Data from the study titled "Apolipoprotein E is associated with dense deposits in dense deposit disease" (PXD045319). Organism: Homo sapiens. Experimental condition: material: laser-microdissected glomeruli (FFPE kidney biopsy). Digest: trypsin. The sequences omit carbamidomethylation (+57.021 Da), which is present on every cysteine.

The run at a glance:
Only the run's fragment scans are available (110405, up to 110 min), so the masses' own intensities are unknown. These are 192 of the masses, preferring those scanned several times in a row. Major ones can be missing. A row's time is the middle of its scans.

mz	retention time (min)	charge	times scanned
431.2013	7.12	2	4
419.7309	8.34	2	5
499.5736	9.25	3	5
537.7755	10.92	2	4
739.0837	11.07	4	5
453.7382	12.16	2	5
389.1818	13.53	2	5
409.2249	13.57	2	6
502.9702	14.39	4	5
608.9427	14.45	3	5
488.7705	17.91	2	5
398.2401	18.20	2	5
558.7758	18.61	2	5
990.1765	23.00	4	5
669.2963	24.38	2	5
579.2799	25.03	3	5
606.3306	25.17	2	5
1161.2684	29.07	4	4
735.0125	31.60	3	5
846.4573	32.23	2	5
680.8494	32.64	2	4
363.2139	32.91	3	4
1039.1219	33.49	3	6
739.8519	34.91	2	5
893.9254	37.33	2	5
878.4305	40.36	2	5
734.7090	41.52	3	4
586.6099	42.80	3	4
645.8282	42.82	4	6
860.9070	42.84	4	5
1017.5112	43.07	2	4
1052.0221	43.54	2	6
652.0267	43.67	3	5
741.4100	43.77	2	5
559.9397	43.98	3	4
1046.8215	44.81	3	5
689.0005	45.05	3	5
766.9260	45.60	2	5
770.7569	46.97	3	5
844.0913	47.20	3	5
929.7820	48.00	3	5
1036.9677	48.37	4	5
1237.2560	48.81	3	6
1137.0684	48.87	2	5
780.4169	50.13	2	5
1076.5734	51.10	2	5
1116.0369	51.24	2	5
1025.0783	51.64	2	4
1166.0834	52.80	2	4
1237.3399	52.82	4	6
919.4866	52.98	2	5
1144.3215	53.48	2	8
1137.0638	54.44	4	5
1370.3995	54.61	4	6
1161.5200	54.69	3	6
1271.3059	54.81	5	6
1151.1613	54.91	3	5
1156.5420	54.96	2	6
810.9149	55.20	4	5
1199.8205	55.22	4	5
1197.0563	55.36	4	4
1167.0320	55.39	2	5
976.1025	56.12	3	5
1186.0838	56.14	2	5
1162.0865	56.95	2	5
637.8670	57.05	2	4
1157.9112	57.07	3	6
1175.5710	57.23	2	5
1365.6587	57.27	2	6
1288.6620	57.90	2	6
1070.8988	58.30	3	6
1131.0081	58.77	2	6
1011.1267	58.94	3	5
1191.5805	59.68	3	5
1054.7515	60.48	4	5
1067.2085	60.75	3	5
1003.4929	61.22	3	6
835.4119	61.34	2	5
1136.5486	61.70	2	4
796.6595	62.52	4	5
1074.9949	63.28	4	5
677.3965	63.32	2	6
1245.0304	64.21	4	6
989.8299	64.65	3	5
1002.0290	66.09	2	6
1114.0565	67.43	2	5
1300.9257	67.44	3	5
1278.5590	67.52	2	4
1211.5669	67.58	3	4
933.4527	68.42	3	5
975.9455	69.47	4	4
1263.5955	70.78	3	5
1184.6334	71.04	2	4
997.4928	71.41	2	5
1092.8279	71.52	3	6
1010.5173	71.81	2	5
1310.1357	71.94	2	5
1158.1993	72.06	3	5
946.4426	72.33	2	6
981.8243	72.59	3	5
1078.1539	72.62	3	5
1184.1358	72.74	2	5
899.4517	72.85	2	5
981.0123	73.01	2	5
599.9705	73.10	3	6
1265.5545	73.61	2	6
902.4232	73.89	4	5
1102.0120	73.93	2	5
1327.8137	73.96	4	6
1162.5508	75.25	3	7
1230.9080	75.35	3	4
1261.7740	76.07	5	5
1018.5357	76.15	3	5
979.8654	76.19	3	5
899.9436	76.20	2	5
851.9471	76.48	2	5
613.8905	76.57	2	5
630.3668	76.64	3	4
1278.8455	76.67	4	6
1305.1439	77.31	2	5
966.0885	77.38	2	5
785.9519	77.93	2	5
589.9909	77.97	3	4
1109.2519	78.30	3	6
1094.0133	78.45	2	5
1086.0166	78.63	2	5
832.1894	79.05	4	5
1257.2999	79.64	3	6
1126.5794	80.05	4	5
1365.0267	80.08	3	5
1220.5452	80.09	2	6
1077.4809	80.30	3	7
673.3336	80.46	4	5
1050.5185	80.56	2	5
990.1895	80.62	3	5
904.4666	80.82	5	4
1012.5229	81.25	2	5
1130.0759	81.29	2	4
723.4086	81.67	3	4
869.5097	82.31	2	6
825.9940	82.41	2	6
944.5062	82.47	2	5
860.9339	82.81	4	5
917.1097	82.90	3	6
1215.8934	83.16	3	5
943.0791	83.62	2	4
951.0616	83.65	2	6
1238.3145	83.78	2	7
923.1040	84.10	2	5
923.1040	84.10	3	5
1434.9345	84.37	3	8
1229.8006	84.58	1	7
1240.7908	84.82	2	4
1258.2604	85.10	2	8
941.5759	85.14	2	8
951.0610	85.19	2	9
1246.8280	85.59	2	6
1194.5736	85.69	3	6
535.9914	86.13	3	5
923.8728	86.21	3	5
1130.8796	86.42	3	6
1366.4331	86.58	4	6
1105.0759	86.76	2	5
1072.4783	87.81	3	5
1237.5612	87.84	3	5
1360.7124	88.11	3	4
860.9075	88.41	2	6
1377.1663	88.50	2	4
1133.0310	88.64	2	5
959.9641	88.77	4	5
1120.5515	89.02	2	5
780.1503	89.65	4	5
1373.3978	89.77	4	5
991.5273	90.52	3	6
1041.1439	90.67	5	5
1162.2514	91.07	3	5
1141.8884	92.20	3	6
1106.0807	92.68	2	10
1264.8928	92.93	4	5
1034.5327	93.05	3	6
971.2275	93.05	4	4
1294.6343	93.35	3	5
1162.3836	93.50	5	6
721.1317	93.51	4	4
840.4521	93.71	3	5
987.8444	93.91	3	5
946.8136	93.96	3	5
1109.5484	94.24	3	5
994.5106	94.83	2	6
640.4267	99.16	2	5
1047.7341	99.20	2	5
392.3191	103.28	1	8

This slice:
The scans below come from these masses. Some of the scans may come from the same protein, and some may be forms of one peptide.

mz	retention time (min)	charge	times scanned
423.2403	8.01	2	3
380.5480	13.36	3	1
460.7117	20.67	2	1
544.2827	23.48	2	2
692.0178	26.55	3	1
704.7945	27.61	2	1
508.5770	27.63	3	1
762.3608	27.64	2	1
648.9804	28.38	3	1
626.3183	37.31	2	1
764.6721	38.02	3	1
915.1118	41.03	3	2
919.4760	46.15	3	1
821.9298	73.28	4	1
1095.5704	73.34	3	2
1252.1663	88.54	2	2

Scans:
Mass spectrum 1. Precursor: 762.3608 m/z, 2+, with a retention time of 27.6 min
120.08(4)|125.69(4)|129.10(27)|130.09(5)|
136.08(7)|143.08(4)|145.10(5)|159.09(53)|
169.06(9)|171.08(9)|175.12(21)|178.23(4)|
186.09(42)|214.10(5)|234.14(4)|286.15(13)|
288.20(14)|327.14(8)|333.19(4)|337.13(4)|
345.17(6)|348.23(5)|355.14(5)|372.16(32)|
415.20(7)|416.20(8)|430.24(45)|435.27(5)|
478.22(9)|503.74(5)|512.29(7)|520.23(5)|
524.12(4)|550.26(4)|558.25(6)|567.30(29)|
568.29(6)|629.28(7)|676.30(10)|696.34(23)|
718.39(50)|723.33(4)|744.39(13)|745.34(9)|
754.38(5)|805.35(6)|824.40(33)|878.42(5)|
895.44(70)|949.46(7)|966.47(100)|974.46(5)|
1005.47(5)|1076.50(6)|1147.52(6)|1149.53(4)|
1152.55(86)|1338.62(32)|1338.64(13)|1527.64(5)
Possible peptides:
* GQWWAAQEHPSAR, 0.99
Protein: Papilin (PAPLN, O95428)
Peaks accounted for: y1 175.12 | y3 333.19 | y4 430.24 | y5 567.30 | y6 696.34 | y7 824.40 | y8 895.44 | y9 966.47 | y10 1152.55 | y11 1338.64 | b2 186.09 | b3 372.16 | b4 558.25 | b5 629.28 | y5-NH3 550.26 | y8-NH3 878.42 | y9-NH3 949.46 | b2-NH3 169.06 | b3-NH3 355.14 | int. AA 143.08 | imm. W 159.09

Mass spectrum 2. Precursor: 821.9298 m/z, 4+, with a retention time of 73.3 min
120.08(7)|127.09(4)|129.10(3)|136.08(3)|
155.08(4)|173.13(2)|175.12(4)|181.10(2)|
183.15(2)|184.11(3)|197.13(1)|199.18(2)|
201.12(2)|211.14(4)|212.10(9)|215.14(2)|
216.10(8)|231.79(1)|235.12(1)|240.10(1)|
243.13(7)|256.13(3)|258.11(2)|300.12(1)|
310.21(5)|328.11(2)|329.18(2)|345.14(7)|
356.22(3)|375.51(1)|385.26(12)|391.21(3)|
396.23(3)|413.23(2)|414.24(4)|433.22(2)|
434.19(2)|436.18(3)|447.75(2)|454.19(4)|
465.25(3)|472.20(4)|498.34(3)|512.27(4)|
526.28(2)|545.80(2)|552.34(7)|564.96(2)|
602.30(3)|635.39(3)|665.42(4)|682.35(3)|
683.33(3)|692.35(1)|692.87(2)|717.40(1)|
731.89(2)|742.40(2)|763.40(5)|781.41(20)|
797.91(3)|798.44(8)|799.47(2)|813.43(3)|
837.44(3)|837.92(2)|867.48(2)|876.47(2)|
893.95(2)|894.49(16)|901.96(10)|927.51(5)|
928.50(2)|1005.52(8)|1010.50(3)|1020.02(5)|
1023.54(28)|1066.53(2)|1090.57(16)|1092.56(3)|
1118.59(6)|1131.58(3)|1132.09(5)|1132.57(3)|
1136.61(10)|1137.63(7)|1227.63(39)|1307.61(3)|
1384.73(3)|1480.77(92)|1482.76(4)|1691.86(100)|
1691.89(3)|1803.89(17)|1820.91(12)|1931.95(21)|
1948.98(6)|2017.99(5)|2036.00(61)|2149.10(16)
Possible peptides:
* GPTSEPLVIELISQEPNPGVHYEYHLPLR, 0.99
Protein: Papilin (PAPLN, O95428)
Peaks accounted for: y1 175.12 | y3 385.26 | y4 498.34 | y5 635.39 | y7 927.51 | y8 1090.57 | y9 1227.63 | y11²⁺ 692.35 | y12 1480.77 | y13²⁺ 797.91 | y14 1691.86 | y15 1820.91 | y16 1948.98 | y17 2036.00 | y18 2149.10 | y19²⁺ 1131.58 | b2 155.08 | b3 256.13 | b5 472.20 | b7 682.35 | b8 781.41 | b9 894.49 | b10 1023.54 | b11 1136.61 | y12-H2O²⁺ 731.89 | y14-H2O²⁺ 837.44 | y14-NH3²⁺ 837.92 | y15-NH3 1803.89 | y15-H2O²⁺ 901.96 | y16-NH3 1931.95 | y17-H2O 2017.99 | y18-NH3²⁺ 1066.53 | b5-H2O 454.19 | b8-H2O 763.40 | b9-H2O 876.47 | b10-H2O 1005.52 | b11-H2O 1118.59 | a2 127.09 | int. IS-CO 173.13 | int. PL-CO 183.15 | int. PN-CO 184.11 | int. IS 201.12 | int. PL 211.14 | int. PN 212.10 | int. IE-CO 215.14 | int. SQ 216.10 | int. IE 243.13 | int. QE 258.11 | int. PLV 310.21 | int. ISQ 329.18 | int. SQE 345.14 | int. IEL 356.22 | int. PGVH 391.21 | int. PNPGV 465.25 | int. PLVIE 552.34 | int. PNPGVH 602.30 | int. PLVIEL 665.42 | imm. Y 136.08

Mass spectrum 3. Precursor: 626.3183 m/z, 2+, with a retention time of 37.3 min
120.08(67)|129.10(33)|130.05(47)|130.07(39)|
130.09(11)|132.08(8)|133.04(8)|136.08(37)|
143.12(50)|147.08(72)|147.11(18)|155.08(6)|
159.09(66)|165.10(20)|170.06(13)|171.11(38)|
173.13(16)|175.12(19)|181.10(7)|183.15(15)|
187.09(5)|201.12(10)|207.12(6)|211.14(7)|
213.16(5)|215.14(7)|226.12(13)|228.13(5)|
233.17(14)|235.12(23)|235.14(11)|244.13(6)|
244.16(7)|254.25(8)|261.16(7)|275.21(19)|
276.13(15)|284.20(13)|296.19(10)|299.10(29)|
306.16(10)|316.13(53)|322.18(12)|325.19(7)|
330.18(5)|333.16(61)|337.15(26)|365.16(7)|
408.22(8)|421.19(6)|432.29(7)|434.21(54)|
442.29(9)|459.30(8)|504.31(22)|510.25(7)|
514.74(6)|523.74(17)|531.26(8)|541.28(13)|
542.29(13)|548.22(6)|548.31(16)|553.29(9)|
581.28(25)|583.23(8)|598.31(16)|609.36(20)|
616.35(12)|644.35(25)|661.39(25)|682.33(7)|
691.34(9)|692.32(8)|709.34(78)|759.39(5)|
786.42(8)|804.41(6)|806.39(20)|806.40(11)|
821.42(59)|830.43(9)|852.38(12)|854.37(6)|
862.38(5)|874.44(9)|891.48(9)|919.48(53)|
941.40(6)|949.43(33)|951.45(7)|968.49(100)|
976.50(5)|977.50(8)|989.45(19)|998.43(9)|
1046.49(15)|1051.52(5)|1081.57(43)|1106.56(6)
Possible peptides:
* FQPHAQPIWQ, 0.99
Protein: Papilin (PAPLN, O95428)
Peaks accounted for: y1 147.08 | y2 333.16 | y8 976.50 | b2 276.13 | b4 510.25 | b5 581.28 | b6 709.34 | b7 806.39 | b8 919.48 | b9²⁺ 553.29 | y1-NH3 130.05 | y2-NH3 316.13 | b6-NH3 692.32 | a8 891.48 | int. PHA 306.16 | int. QPHA 434.21 | int. PHAQP 531.26 | int. PHAQPI 644.35 | imm. F 120.08 | imm. W 159.09
Likely also present: AVIFCLSADKK [z=2] - y1 147.11 | b2 171.11 | y2 275.21 | b3 284.20 | y5 548.31 | y7 821.42 | y8 968.49 | y9 1081.57

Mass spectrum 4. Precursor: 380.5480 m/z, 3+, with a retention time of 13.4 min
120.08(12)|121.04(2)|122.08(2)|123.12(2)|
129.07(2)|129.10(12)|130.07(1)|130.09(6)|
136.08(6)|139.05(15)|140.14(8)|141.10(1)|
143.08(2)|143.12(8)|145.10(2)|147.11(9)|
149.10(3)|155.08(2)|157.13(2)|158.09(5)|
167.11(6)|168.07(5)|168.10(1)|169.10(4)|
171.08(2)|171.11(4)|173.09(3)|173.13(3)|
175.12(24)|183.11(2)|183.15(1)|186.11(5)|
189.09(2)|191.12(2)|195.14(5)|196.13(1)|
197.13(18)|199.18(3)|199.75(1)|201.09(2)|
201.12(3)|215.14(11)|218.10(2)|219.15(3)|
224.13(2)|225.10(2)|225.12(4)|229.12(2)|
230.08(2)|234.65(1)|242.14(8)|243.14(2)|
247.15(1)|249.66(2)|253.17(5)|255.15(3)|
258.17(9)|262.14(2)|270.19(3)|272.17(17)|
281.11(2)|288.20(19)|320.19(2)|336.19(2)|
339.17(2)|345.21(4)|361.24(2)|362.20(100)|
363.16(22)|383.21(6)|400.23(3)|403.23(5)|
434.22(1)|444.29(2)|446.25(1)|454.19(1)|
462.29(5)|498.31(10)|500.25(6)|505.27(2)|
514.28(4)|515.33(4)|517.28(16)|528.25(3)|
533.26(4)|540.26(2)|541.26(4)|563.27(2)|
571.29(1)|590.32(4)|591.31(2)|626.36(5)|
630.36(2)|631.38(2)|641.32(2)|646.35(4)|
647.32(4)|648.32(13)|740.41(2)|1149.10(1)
Possible peptides:
* LRLDQNQPR, 0.99
Protein: Papilin (PAPLN, O95428)
Peaks accounted for: y1 175.12 | y2 272.17 | y3 400.23 | y4 514.28 | b2 270.19 | b4 498.31 | b4²⁺ 249.66 | b5 626.36 | b6 740.41 | y1-NH3 158.09 | y2-NH3 255.15 | y3-NH3 383.21 | y8-NH3²⁺ 505.27 | b2-NH3 253.17

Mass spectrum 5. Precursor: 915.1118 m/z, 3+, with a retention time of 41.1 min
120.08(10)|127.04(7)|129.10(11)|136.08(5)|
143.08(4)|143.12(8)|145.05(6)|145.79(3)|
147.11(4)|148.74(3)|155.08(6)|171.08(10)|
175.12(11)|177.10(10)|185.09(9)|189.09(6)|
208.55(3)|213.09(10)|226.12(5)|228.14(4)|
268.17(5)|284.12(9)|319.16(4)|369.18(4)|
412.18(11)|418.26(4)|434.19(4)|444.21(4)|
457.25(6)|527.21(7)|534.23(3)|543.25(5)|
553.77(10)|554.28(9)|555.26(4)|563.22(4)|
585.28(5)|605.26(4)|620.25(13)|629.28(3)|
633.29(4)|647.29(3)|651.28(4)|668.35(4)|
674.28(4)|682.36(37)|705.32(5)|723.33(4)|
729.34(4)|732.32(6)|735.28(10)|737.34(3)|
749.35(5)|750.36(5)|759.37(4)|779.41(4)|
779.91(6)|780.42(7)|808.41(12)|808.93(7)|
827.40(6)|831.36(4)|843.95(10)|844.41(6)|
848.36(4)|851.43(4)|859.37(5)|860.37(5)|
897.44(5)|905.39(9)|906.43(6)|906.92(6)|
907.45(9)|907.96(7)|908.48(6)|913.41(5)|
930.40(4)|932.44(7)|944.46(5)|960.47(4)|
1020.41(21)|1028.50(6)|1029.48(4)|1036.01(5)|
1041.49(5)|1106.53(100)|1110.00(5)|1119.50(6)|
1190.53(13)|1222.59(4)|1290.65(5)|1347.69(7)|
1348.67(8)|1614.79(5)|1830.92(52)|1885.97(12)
Possible peptides:
* DPAQDFGQAGAAGPLGAIP[Oxidation]SSHPQPANR, 0.65
* something unlisted, 0.35
Protein: Papilin (PAPLN, O95428), if the peptide is right
Peaks accounted for: y1 175.12 | y4 457.25 | y6 682.36 | y10 1106.53 | y10²⁺ 553.77 | y12 1290.65 | y13 1347.69 | y15²⁺ 779.41 | y26³⁺ 844.41 | b2 213.09 | b3 284.12 | b4 412.18 | b5 527.21 | b6 674.28 | b8 859.37 | b9 930.40 | a2 185.09 | int. AGP 226.12 | int. GPL 268.17 | imm. F 120.08 | y15²⁺ isotope 779.91 | b8 isotope 860.37

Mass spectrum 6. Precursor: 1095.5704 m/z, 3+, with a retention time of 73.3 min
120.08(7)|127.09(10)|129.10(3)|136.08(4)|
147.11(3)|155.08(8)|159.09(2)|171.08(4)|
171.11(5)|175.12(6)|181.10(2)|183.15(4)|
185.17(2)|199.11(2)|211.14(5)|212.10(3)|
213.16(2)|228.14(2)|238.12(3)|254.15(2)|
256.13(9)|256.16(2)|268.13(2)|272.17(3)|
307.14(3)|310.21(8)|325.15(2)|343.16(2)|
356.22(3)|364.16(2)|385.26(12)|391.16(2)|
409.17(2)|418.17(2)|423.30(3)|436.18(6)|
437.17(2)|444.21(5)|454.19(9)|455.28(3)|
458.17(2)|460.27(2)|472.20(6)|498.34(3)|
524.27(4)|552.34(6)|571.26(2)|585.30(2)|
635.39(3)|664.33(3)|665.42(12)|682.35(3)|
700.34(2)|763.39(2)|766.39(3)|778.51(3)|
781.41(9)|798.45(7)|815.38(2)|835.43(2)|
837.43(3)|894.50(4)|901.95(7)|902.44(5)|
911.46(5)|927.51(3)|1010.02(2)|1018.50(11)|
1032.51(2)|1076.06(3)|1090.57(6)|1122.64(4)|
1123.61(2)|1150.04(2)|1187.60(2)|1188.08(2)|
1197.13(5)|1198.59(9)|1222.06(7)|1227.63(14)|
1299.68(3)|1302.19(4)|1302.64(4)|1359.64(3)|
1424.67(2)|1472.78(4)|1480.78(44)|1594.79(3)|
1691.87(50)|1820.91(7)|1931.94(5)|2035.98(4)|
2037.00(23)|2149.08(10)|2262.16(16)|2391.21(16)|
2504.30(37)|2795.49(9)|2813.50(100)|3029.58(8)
The same neutral mass as scan 2, in a different charge state and at about the same time. Shared peaks include scan 2's y7, y8, y9, y12, y14, y15, y17 and y18.
Possible peptides:
* GPTSEPLVIELISQEPNPGVHYEYHLPLR, 0.99
Protein: Papilin (PAPLN, O95428)
Peaks accounted for: y1 175.12 | y3 385.26 | y4 498.34 | y5 635.39 | y6 798.45 | y7 927.51 | y8 1090.57 | y9 1227.63 | y12 1480.78 | y14 1691.87 | y15 1820.91 | y17 2035.98 | y17²⁺ 1018.50 | y18 2149.08 | y19 2262.16 | y20 2391.21 | y21 2504.30 | y22²⁺ 1302.19 | y24 2813.50 | y26 3029.58 | b2 155.08 | b3 256.13 | b4 343.16 | b5 472.20 | b7 682.35 | b8 781.41 | b9 894.50 | y14-H2O²⁺ 837.43 | y15-H2O²⁺ 901.95 | y15-NH3²⁺ 902.44 | y16-NH3 1931.94 | y20-NH3²⁺ 1187.60 | y24-H2O 2795.49 | b3-H2O 238.12 | b4-H2O 325.15 | b5-H2O 454.19 | b7-H2O 664.33 | b8-H2O 763.39 | a2 127.09 | a3 228.14 | a5 444.21 | int. PT-CO 171.11 | int. PT-H2O 181.10 | int. PL-CO 183.15 | int. LV-CO 185.17 | int. PT 199.11 | int. PL 211.14 | int. PN 212.10 | int. LV 213.16 | int. PLV 310.21 | int. IEL 356.22 | int. PLVI 423.30 | int. PLVIE 552.34 | int. PLVIEL 665.42 | imm. Y 136.08

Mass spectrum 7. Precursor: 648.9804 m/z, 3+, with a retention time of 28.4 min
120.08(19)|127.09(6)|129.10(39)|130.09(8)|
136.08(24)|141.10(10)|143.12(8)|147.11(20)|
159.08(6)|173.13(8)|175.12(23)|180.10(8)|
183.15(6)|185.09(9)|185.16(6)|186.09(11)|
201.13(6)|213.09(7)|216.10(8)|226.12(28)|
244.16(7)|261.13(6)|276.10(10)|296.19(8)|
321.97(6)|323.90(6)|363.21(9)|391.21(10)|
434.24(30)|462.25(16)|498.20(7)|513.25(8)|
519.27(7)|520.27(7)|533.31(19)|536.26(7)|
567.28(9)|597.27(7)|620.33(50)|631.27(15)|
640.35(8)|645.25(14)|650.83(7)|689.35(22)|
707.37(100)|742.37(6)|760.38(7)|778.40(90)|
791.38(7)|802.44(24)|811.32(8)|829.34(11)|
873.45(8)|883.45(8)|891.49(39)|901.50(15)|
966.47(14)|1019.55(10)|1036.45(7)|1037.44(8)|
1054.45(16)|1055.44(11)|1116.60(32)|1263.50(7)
Possible peptides:
* ANN[Deamidated]SQEPSPQLASSVASTR, 0.55
* ANNSQ[Deamidated]EPSPQLASSVASTR, 0.35
* AN[Deamidated]NSQEPSPQLASSVASTR, 0.05
Positional isomers that this scan does not fully resolve.
Protein: PDZ and LIM domain protein 5 (PDLIM5, Q96HC4)
Peaks accounted for (best match): y1 175.12 | y3 363.21 | y4 434.24 | y5 533.31 | y6 620.33 | y7 707.37 | y8 778.40 | y9 891.49 | y10 1019.55 | y11 1116.60 | b2 186.09 | b6 645.25 | b8 829.34 | b10 1054.45 | y7-H2O 689.35 | b5-H2O 498.20 | b8-H2O 811.32 | int. AS 159.08 | int. PS 185.09 | int. SQ 216.10 | int. PQ 226.12

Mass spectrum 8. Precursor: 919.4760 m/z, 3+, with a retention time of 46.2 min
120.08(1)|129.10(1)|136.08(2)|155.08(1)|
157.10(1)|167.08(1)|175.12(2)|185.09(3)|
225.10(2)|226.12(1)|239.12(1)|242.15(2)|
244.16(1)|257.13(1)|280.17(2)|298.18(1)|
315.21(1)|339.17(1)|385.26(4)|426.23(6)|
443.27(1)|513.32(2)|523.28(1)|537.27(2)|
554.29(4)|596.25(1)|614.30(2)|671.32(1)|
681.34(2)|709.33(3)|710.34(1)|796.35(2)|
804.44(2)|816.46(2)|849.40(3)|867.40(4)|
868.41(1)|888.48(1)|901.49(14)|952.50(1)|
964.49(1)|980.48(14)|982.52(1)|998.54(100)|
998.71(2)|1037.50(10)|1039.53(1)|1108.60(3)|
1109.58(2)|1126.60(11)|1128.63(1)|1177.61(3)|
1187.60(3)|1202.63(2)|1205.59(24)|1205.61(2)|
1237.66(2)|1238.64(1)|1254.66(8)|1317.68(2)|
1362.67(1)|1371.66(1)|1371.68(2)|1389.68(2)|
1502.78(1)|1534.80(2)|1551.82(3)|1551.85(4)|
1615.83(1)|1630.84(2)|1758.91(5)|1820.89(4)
Possible peptides:
* GDQGTHLSALGPAPSLQQPPYQQPLR, 0.99
Protein: Papilin (PAPLN, O95428)
Peaks accounted for: y1 175.12 | y3 385.26 | y4 513.32 | y6 804.44 | y7 901.49 | y8 998.54 | y9 1126.60 | y10 1254.66 | y13 1551.82 | b6 596.25 | b7 709.33 | b8 796.35 | b9 867.40 | b10 980.48 | b11 1037.50 | b13 1205.59 | b15 1389.68 | b16 1502.78 | b17 1630.84 | b18 1758.91 | y9-NH3 1109.58 | y13-NH3 1534.80 | b9-H2O 849.40 | b15-H2O 1371.66 | int. GP 155.08 | int. PS-CO 157.10 | int. PS-H2O 167.08 | int. PS 185.09 | int. QP 226.12 | int. TH 239.12 | int. LQ 242.15 | int. QQ 257.13 | int. PSL-H2O 280.17 | int. PSL 298.18 | int. PSLQ 426.23 | int. PSLQQ 554.29 | imm. Y 136.08

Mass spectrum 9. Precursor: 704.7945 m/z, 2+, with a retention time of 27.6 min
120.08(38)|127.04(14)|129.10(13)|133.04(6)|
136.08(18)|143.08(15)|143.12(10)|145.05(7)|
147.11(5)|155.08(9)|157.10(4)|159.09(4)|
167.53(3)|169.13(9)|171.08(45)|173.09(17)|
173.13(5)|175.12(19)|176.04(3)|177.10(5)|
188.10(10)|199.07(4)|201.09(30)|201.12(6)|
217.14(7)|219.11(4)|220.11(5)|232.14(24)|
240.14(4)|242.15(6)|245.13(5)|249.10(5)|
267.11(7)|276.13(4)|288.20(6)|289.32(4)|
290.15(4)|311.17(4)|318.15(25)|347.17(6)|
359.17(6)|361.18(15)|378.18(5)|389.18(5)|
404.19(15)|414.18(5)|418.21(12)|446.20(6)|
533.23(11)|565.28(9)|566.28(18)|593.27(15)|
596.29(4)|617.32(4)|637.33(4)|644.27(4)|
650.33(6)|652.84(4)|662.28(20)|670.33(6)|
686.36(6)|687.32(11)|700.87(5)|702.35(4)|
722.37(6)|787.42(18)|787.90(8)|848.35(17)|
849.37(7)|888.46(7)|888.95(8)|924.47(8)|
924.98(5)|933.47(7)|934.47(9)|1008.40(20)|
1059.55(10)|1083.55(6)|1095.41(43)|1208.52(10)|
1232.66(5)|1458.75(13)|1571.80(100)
Possible peptides:
* AELSCWEEGN[Deamidated]GR, 0.99
Protein: Gap junction alpha-5 protein (GJA5, P36382)
Peaks accounted for: y1 175.12 | y2 232.14 | y3 347.17 | y4 404.19 | y5 533.23 | y6 662.28 | y7 848.35 | y8 1008.40 | y9 1095.41 | y10 1208.52 | b2 201.09 | y6-H2O 644.27 | a2 173.09 | imm. C(cam) 133.04 | imm. W 159.09

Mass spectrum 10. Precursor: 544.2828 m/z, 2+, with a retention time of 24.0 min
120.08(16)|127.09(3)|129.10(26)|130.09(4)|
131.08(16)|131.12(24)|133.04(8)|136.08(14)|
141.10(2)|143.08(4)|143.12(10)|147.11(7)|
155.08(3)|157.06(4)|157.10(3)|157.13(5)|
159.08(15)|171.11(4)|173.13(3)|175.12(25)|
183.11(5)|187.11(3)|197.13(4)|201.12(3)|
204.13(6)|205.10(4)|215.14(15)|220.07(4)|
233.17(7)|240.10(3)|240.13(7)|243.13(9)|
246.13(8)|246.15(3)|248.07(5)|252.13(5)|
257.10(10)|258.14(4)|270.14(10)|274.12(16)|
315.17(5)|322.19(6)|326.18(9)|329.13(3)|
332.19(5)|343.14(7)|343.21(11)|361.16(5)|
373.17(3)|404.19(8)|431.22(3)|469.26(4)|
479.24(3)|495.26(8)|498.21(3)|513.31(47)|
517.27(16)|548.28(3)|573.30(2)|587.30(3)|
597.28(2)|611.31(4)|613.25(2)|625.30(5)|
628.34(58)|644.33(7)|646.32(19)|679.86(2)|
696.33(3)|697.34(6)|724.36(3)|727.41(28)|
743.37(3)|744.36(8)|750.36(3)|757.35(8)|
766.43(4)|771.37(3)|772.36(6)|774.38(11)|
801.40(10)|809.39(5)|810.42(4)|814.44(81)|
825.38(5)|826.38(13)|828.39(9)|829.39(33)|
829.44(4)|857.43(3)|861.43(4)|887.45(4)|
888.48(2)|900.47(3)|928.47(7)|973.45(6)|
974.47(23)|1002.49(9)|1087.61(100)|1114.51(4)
Possible peptides:
* ICSVDGIPAR, 0.99
Protein: Ras-related protein R-Ras (RRAS, P10301)
Peaks accounted for: y1 175.12 | y2 246.15 | y3 343.21 | y5 513.31 | y6 628.34 | y7 727.41 | y8 814.44 | y9 974.47 | b2 274.12 | b3 361.16 | y3-NH3 326.18 | y6-NH3 611.31 | b3-H2O 343.14 | a2 246.13 | imm. C(cam) 133.04
Likely also present: SAVGFEYQGK [z=2] - y1 147.11 | b2 159.08 | y2 204.13 | b3 258.14 | b4 315.17 | y3 332.19 | y4 495.26 | y7 828.39

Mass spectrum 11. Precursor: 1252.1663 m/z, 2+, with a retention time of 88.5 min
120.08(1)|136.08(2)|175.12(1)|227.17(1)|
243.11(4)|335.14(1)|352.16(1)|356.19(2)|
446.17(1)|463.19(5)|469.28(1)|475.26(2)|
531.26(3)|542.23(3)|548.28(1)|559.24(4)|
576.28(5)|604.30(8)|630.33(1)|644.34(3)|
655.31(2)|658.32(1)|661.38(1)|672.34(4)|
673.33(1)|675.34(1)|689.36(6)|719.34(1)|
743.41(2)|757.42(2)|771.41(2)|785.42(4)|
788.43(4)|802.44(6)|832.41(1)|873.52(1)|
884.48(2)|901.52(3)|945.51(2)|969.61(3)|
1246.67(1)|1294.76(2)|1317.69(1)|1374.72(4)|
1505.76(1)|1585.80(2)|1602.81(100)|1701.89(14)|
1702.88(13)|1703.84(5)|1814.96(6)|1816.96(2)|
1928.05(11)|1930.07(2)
Possible peptides:
* GYNQILIVPMGATSILIDEAAASR, 0.99
Protein: Papilin (PAPLN, O95428)
Peaks accounted for: y1 175.12 | y5 475.26 | y6 604.30 | y7 719.34 | y8 832.41 | y9 945.51 | y12 1246.67 | y13 1317.69 | y14 1374.72 | y15 1505.76 | y16 1602.81 | y17 1701.89 | y18 1814.96 | y19 1928.05 | b3 335.14 | b4 463.19 | b5 576.28 | b6 689.36 | b7 802.44 | b8 901.52 | y16-NH3 1585.80 | b4-NH3 446.17 | b5-NH3 559.24 | b6-NH3 672.34 | b7-NH3 785.42 | b8-NH3 884.48 | a5 548.28 | a8 873.52 | int. IL 227.17 | int. NQ 243.11 | int. NQI 356.19 | imm. Y 136.08

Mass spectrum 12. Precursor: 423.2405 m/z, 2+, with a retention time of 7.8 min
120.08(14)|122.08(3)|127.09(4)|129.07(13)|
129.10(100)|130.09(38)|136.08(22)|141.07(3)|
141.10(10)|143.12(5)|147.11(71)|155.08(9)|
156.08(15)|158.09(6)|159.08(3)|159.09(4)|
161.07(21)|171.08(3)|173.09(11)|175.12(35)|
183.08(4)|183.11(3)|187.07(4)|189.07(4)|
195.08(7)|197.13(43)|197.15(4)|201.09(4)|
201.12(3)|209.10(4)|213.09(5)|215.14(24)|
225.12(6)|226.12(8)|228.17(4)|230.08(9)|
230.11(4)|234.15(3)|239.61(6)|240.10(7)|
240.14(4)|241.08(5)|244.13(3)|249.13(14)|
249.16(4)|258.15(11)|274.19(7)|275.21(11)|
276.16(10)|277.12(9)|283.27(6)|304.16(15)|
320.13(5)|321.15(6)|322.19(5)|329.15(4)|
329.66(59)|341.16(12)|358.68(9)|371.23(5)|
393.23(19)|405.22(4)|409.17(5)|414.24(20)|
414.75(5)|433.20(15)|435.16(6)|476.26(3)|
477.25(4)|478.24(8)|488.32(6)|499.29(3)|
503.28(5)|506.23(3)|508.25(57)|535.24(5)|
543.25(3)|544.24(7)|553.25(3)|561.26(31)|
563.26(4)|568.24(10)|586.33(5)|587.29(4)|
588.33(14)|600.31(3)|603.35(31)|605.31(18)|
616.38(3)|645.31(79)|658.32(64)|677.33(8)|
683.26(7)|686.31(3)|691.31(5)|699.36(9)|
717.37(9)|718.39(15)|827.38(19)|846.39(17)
Possible peptides:
* KEIQEAK, 0.85
* something unlisted, 0.15
Protein: Rho guanine nucleotide exchange factor 12 (ARHGEF12, Q9NZN5) (or a close relative)
Peaks accounted for: y1 147.11 | y5 588.33 | y6 717.37 | b2 258.15 | b3 371.23 | b4 499.29 | b6 699.36 | y1-H2O 129.10 | y1-NH3 130.09 | y2-NH3 201.12 | b2-H2O 240.14 | precursor-H2O²⁺ 414.24

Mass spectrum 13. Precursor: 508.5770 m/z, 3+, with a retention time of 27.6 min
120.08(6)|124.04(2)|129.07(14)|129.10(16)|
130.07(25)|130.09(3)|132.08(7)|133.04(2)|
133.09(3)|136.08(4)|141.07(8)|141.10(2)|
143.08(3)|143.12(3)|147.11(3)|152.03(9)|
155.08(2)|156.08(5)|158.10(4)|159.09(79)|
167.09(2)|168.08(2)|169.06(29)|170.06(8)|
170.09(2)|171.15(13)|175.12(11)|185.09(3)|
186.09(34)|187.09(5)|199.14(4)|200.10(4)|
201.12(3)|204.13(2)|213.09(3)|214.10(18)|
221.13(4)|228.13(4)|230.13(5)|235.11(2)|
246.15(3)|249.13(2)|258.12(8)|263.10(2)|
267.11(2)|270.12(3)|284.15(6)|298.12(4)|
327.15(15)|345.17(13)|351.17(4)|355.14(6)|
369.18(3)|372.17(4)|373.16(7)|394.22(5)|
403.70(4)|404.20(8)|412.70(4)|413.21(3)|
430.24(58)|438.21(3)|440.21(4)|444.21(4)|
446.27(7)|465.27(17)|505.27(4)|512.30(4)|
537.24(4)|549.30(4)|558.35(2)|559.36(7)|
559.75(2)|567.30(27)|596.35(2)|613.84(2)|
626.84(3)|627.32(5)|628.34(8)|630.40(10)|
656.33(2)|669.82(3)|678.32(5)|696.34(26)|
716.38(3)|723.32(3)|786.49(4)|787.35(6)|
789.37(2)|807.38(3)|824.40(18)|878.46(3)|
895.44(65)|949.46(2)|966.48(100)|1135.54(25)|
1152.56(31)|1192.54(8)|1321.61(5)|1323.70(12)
The same neutral mass as scan 1, in a different charge state and at about the same time. The peaks in common include scan 1's y1, y4, y5, y6, y7, y8, y9 and y10.
Possible peptides:
* GQWWAAQEHPSAR, 0.99
Protein: Papilin (PAPLN, O95428)
Peaks accounted for: y1 175.12 | y4 430.24 | y5 567.30 | y5²⁺ 284.15 | y6 696.34 | y7 824.40 | y7²⁺ 412.70 | y8 895.44 | y9 966.48 | y10 1152.56 | y11²⁺ 669.82 | b2 186.09 | b3 372.17 | y4-NH3 413.21 | y7-NH3 807.38 | y7-H2O²⁺ 403.70 | y7-NH3²⁺ 404.20 | y10-NH3 1135.54 | y11-NH3 1321.61 | b2-H2O 168.08 | b2-NH3 169.06 | b3-NH3 355.14 | a2 158.10 | int. AA 143.08 | int. PS 185.09 | int. AQ 200.10 | int. WA-CO 230.13 | int. WA 258.12 | int. EH 267.11 | int. WW-CO 345.17 | int. WW 373.16 | int. WWA 444.21 | imm. W 159.09 | b2 isotope 187.09

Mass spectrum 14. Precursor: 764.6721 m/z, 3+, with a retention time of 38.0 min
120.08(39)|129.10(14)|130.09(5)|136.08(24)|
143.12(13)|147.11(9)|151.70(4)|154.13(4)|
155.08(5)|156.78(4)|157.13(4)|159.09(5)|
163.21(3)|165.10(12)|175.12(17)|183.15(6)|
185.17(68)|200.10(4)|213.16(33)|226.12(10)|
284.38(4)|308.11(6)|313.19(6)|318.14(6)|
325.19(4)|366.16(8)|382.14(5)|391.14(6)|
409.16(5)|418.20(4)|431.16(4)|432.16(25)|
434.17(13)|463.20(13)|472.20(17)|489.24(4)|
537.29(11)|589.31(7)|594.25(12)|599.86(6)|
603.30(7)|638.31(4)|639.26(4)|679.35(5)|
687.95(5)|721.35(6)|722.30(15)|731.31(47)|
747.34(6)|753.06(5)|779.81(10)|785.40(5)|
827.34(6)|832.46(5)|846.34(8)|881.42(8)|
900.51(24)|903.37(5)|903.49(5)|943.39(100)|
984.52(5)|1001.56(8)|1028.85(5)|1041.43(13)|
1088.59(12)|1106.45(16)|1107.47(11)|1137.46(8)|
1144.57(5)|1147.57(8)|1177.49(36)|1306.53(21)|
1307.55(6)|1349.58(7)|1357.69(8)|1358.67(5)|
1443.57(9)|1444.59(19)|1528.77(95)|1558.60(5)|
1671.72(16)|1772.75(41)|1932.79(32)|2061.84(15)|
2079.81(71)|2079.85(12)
Possible peptides:
* LVFCTIDHEAYPDHMCQR, 0.99
Protein: Papilin (PAPLN, O95428)
Peaks accounted for: y1 175.12 | y3 463.20 | y4 594.25 | y5 731.31 | y5²⁺ 366.16 | y6 846.34 | y7 943.39 | y7²⁺ 472.20 | y8 1106.45 | y9 1177.49 | y10 1306.53 | y11 1443.57 | y11²⁺ 722.30 | y12 1558.60 | y12²⁺ 779.81 | y13 1671.72 | y14 1772.75 | y15 1932.79 | y16 2079.85 | b2 213.16 | y13-H2O²⁺ 827.34 | y16-H2O 2061.84 | b5-H2O 603.30 | a2 185.17 | int. FC 308.11 | int. DHE 382.14 | int. FCT 409.16 | imm. F 120.08 | imm. Y 136.08

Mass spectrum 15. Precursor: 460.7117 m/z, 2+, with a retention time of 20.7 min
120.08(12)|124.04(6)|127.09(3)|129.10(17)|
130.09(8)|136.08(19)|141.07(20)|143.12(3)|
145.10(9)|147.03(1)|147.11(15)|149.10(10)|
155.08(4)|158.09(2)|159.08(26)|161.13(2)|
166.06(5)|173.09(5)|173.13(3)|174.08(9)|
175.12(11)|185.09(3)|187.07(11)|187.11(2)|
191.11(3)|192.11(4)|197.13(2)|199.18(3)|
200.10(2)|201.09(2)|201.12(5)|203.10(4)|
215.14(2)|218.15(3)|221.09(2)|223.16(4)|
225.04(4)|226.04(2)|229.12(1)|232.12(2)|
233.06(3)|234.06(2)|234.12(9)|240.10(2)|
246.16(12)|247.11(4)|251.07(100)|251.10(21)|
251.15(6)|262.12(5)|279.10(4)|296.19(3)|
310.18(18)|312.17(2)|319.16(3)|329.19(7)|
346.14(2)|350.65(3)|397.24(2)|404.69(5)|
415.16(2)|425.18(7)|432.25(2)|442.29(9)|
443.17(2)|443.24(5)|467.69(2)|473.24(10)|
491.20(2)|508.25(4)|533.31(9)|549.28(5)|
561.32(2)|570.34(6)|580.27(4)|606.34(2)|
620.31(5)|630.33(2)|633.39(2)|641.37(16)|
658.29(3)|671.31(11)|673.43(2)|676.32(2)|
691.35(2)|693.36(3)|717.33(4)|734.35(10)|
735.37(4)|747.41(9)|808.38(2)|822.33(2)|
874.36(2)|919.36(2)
Possible peptides:
* GENFYYK, 0.98
Protein: Papilin (PAPLN, O95428)
Peaks accounted for: y1 147.11 | y2 310.18 | y3 473.24 | y4 620.31 | y5 734.35 | b2 187.07 | y1-H2O 129.10 | y1-NH3 130.09 | y5-NH3 717.33 | a2 159.08 | int. NFY 425.18 | imm. F 120.08 | imm. Y 136.08

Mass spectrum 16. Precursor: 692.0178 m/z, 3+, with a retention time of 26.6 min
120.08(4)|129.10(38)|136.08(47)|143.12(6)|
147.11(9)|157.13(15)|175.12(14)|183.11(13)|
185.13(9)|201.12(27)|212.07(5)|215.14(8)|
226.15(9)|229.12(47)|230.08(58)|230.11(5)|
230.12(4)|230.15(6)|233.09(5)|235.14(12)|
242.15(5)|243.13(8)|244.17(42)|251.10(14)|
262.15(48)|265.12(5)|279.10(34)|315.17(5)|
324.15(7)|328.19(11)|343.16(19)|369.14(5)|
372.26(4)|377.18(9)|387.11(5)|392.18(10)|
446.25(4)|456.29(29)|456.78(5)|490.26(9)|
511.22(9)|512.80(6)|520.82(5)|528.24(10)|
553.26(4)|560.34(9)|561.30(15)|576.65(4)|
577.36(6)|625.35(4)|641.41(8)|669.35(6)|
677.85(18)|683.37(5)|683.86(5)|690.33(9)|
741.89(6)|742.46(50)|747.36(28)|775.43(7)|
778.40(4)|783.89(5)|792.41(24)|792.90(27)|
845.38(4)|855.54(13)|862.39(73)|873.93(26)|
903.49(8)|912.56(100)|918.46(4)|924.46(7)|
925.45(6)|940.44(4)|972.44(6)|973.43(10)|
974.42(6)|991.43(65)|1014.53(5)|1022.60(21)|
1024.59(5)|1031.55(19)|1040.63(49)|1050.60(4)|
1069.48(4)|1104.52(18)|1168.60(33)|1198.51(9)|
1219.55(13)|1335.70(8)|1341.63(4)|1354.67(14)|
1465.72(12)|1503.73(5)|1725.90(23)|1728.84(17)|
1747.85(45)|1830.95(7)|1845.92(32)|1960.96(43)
Possible peptides:
* LDVYTQWHQQSQSTKPK, 0.99
Protein: Palladin (PALLD, Q8WX93)
Peaks accounted for: y1 147.11 | y2 244.17 | y3 372.26 | y5 560.34 | y7 775.43 | y8 903.49 | y9 1031.55 | y10 1168.60 | y11 1354.67 | y11²⁺ 677.85 | y12²⁺ 741.89 | y13²⁺ 792.41 | y14²⁺ 873.93 | y15 1845.92 | y16 1960.96 | b2 229.12 | b3 328.19 | y1-H2O 129.10 | y2-H2O 226.15 | y9-NH3 1014.53 | y12-NH3 1465.72 | y13-NH3²⁺ 783.89 | y14-H2O 1728.84 | a2 201.12 | imm. Y 136.08 | y13²⁺ isotope 792.90
Likely also present: YDIEDGEAIDSR [z=2] - y1 175.12 | y2 262.15 | b2 279.10 | y3 377.18 | b3 392.18 | y4 490.26 | y5 561.30 | y7 747.36 | y8 862.39 | y9 991.43 | y10 1104.52 | y11 1219.55

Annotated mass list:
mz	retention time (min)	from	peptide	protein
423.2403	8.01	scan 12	KEIQEAK	ARHGEF12 (or a close relative)
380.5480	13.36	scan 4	LRLDQNQPR	PAPLN
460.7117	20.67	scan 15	GENFYYK	PAPLN
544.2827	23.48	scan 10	ICSVDGIPAR	RRAS
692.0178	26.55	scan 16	LDVYTQWHQQSQSTKPK	PALLD
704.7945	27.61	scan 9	AELSCWEEGN[Deamidated]GR	GJA5
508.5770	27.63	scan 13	GQWWAAQEHPSAR	PAPLN
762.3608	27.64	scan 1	GQWWAAQEHPSAR	PAPLN
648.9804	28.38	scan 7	ANN[Deamidated]SQEPSPQLASSVASTR (site uncertain)	PDLIM5
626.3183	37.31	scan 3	FQPHAQPIWQ	PAPLN
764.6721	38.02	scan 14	LVFCTIDHEAYPDHMCQR	PAPLN
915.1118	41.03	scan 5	DPAQDFGQAGAAGPLGAIP[Oxidation]SSHPQPANR (uncertain)	PAPLN, if the peptide is right
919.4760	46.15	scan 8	GDQGTHLSALGPAPSLQQPPYQQPLR	PAPLN
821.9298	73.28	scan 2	GPTSEPLVIELISQEPNPGVHYEYHLPLR	PAPLN
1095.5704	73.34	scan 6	GPTSEPLVIELISQEPNPGVHYEYHLPLR	PAPLN
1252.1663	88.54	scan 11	GYNQILIVPMGATSILIDEAAASR	PAPLN

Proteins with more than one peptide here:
- Scans 1, 2, 3, 4, 6, 8, 11, 13, 14 and 15: 8 peptides of Papilin (PAPLN, O95428). These scans cover residues 124-130, 197-220, 272-300, 328-345, 573-585, 597-622, 1043-1051 and 1269-1278 of its 1278 residues. Scan 5 may belong here too.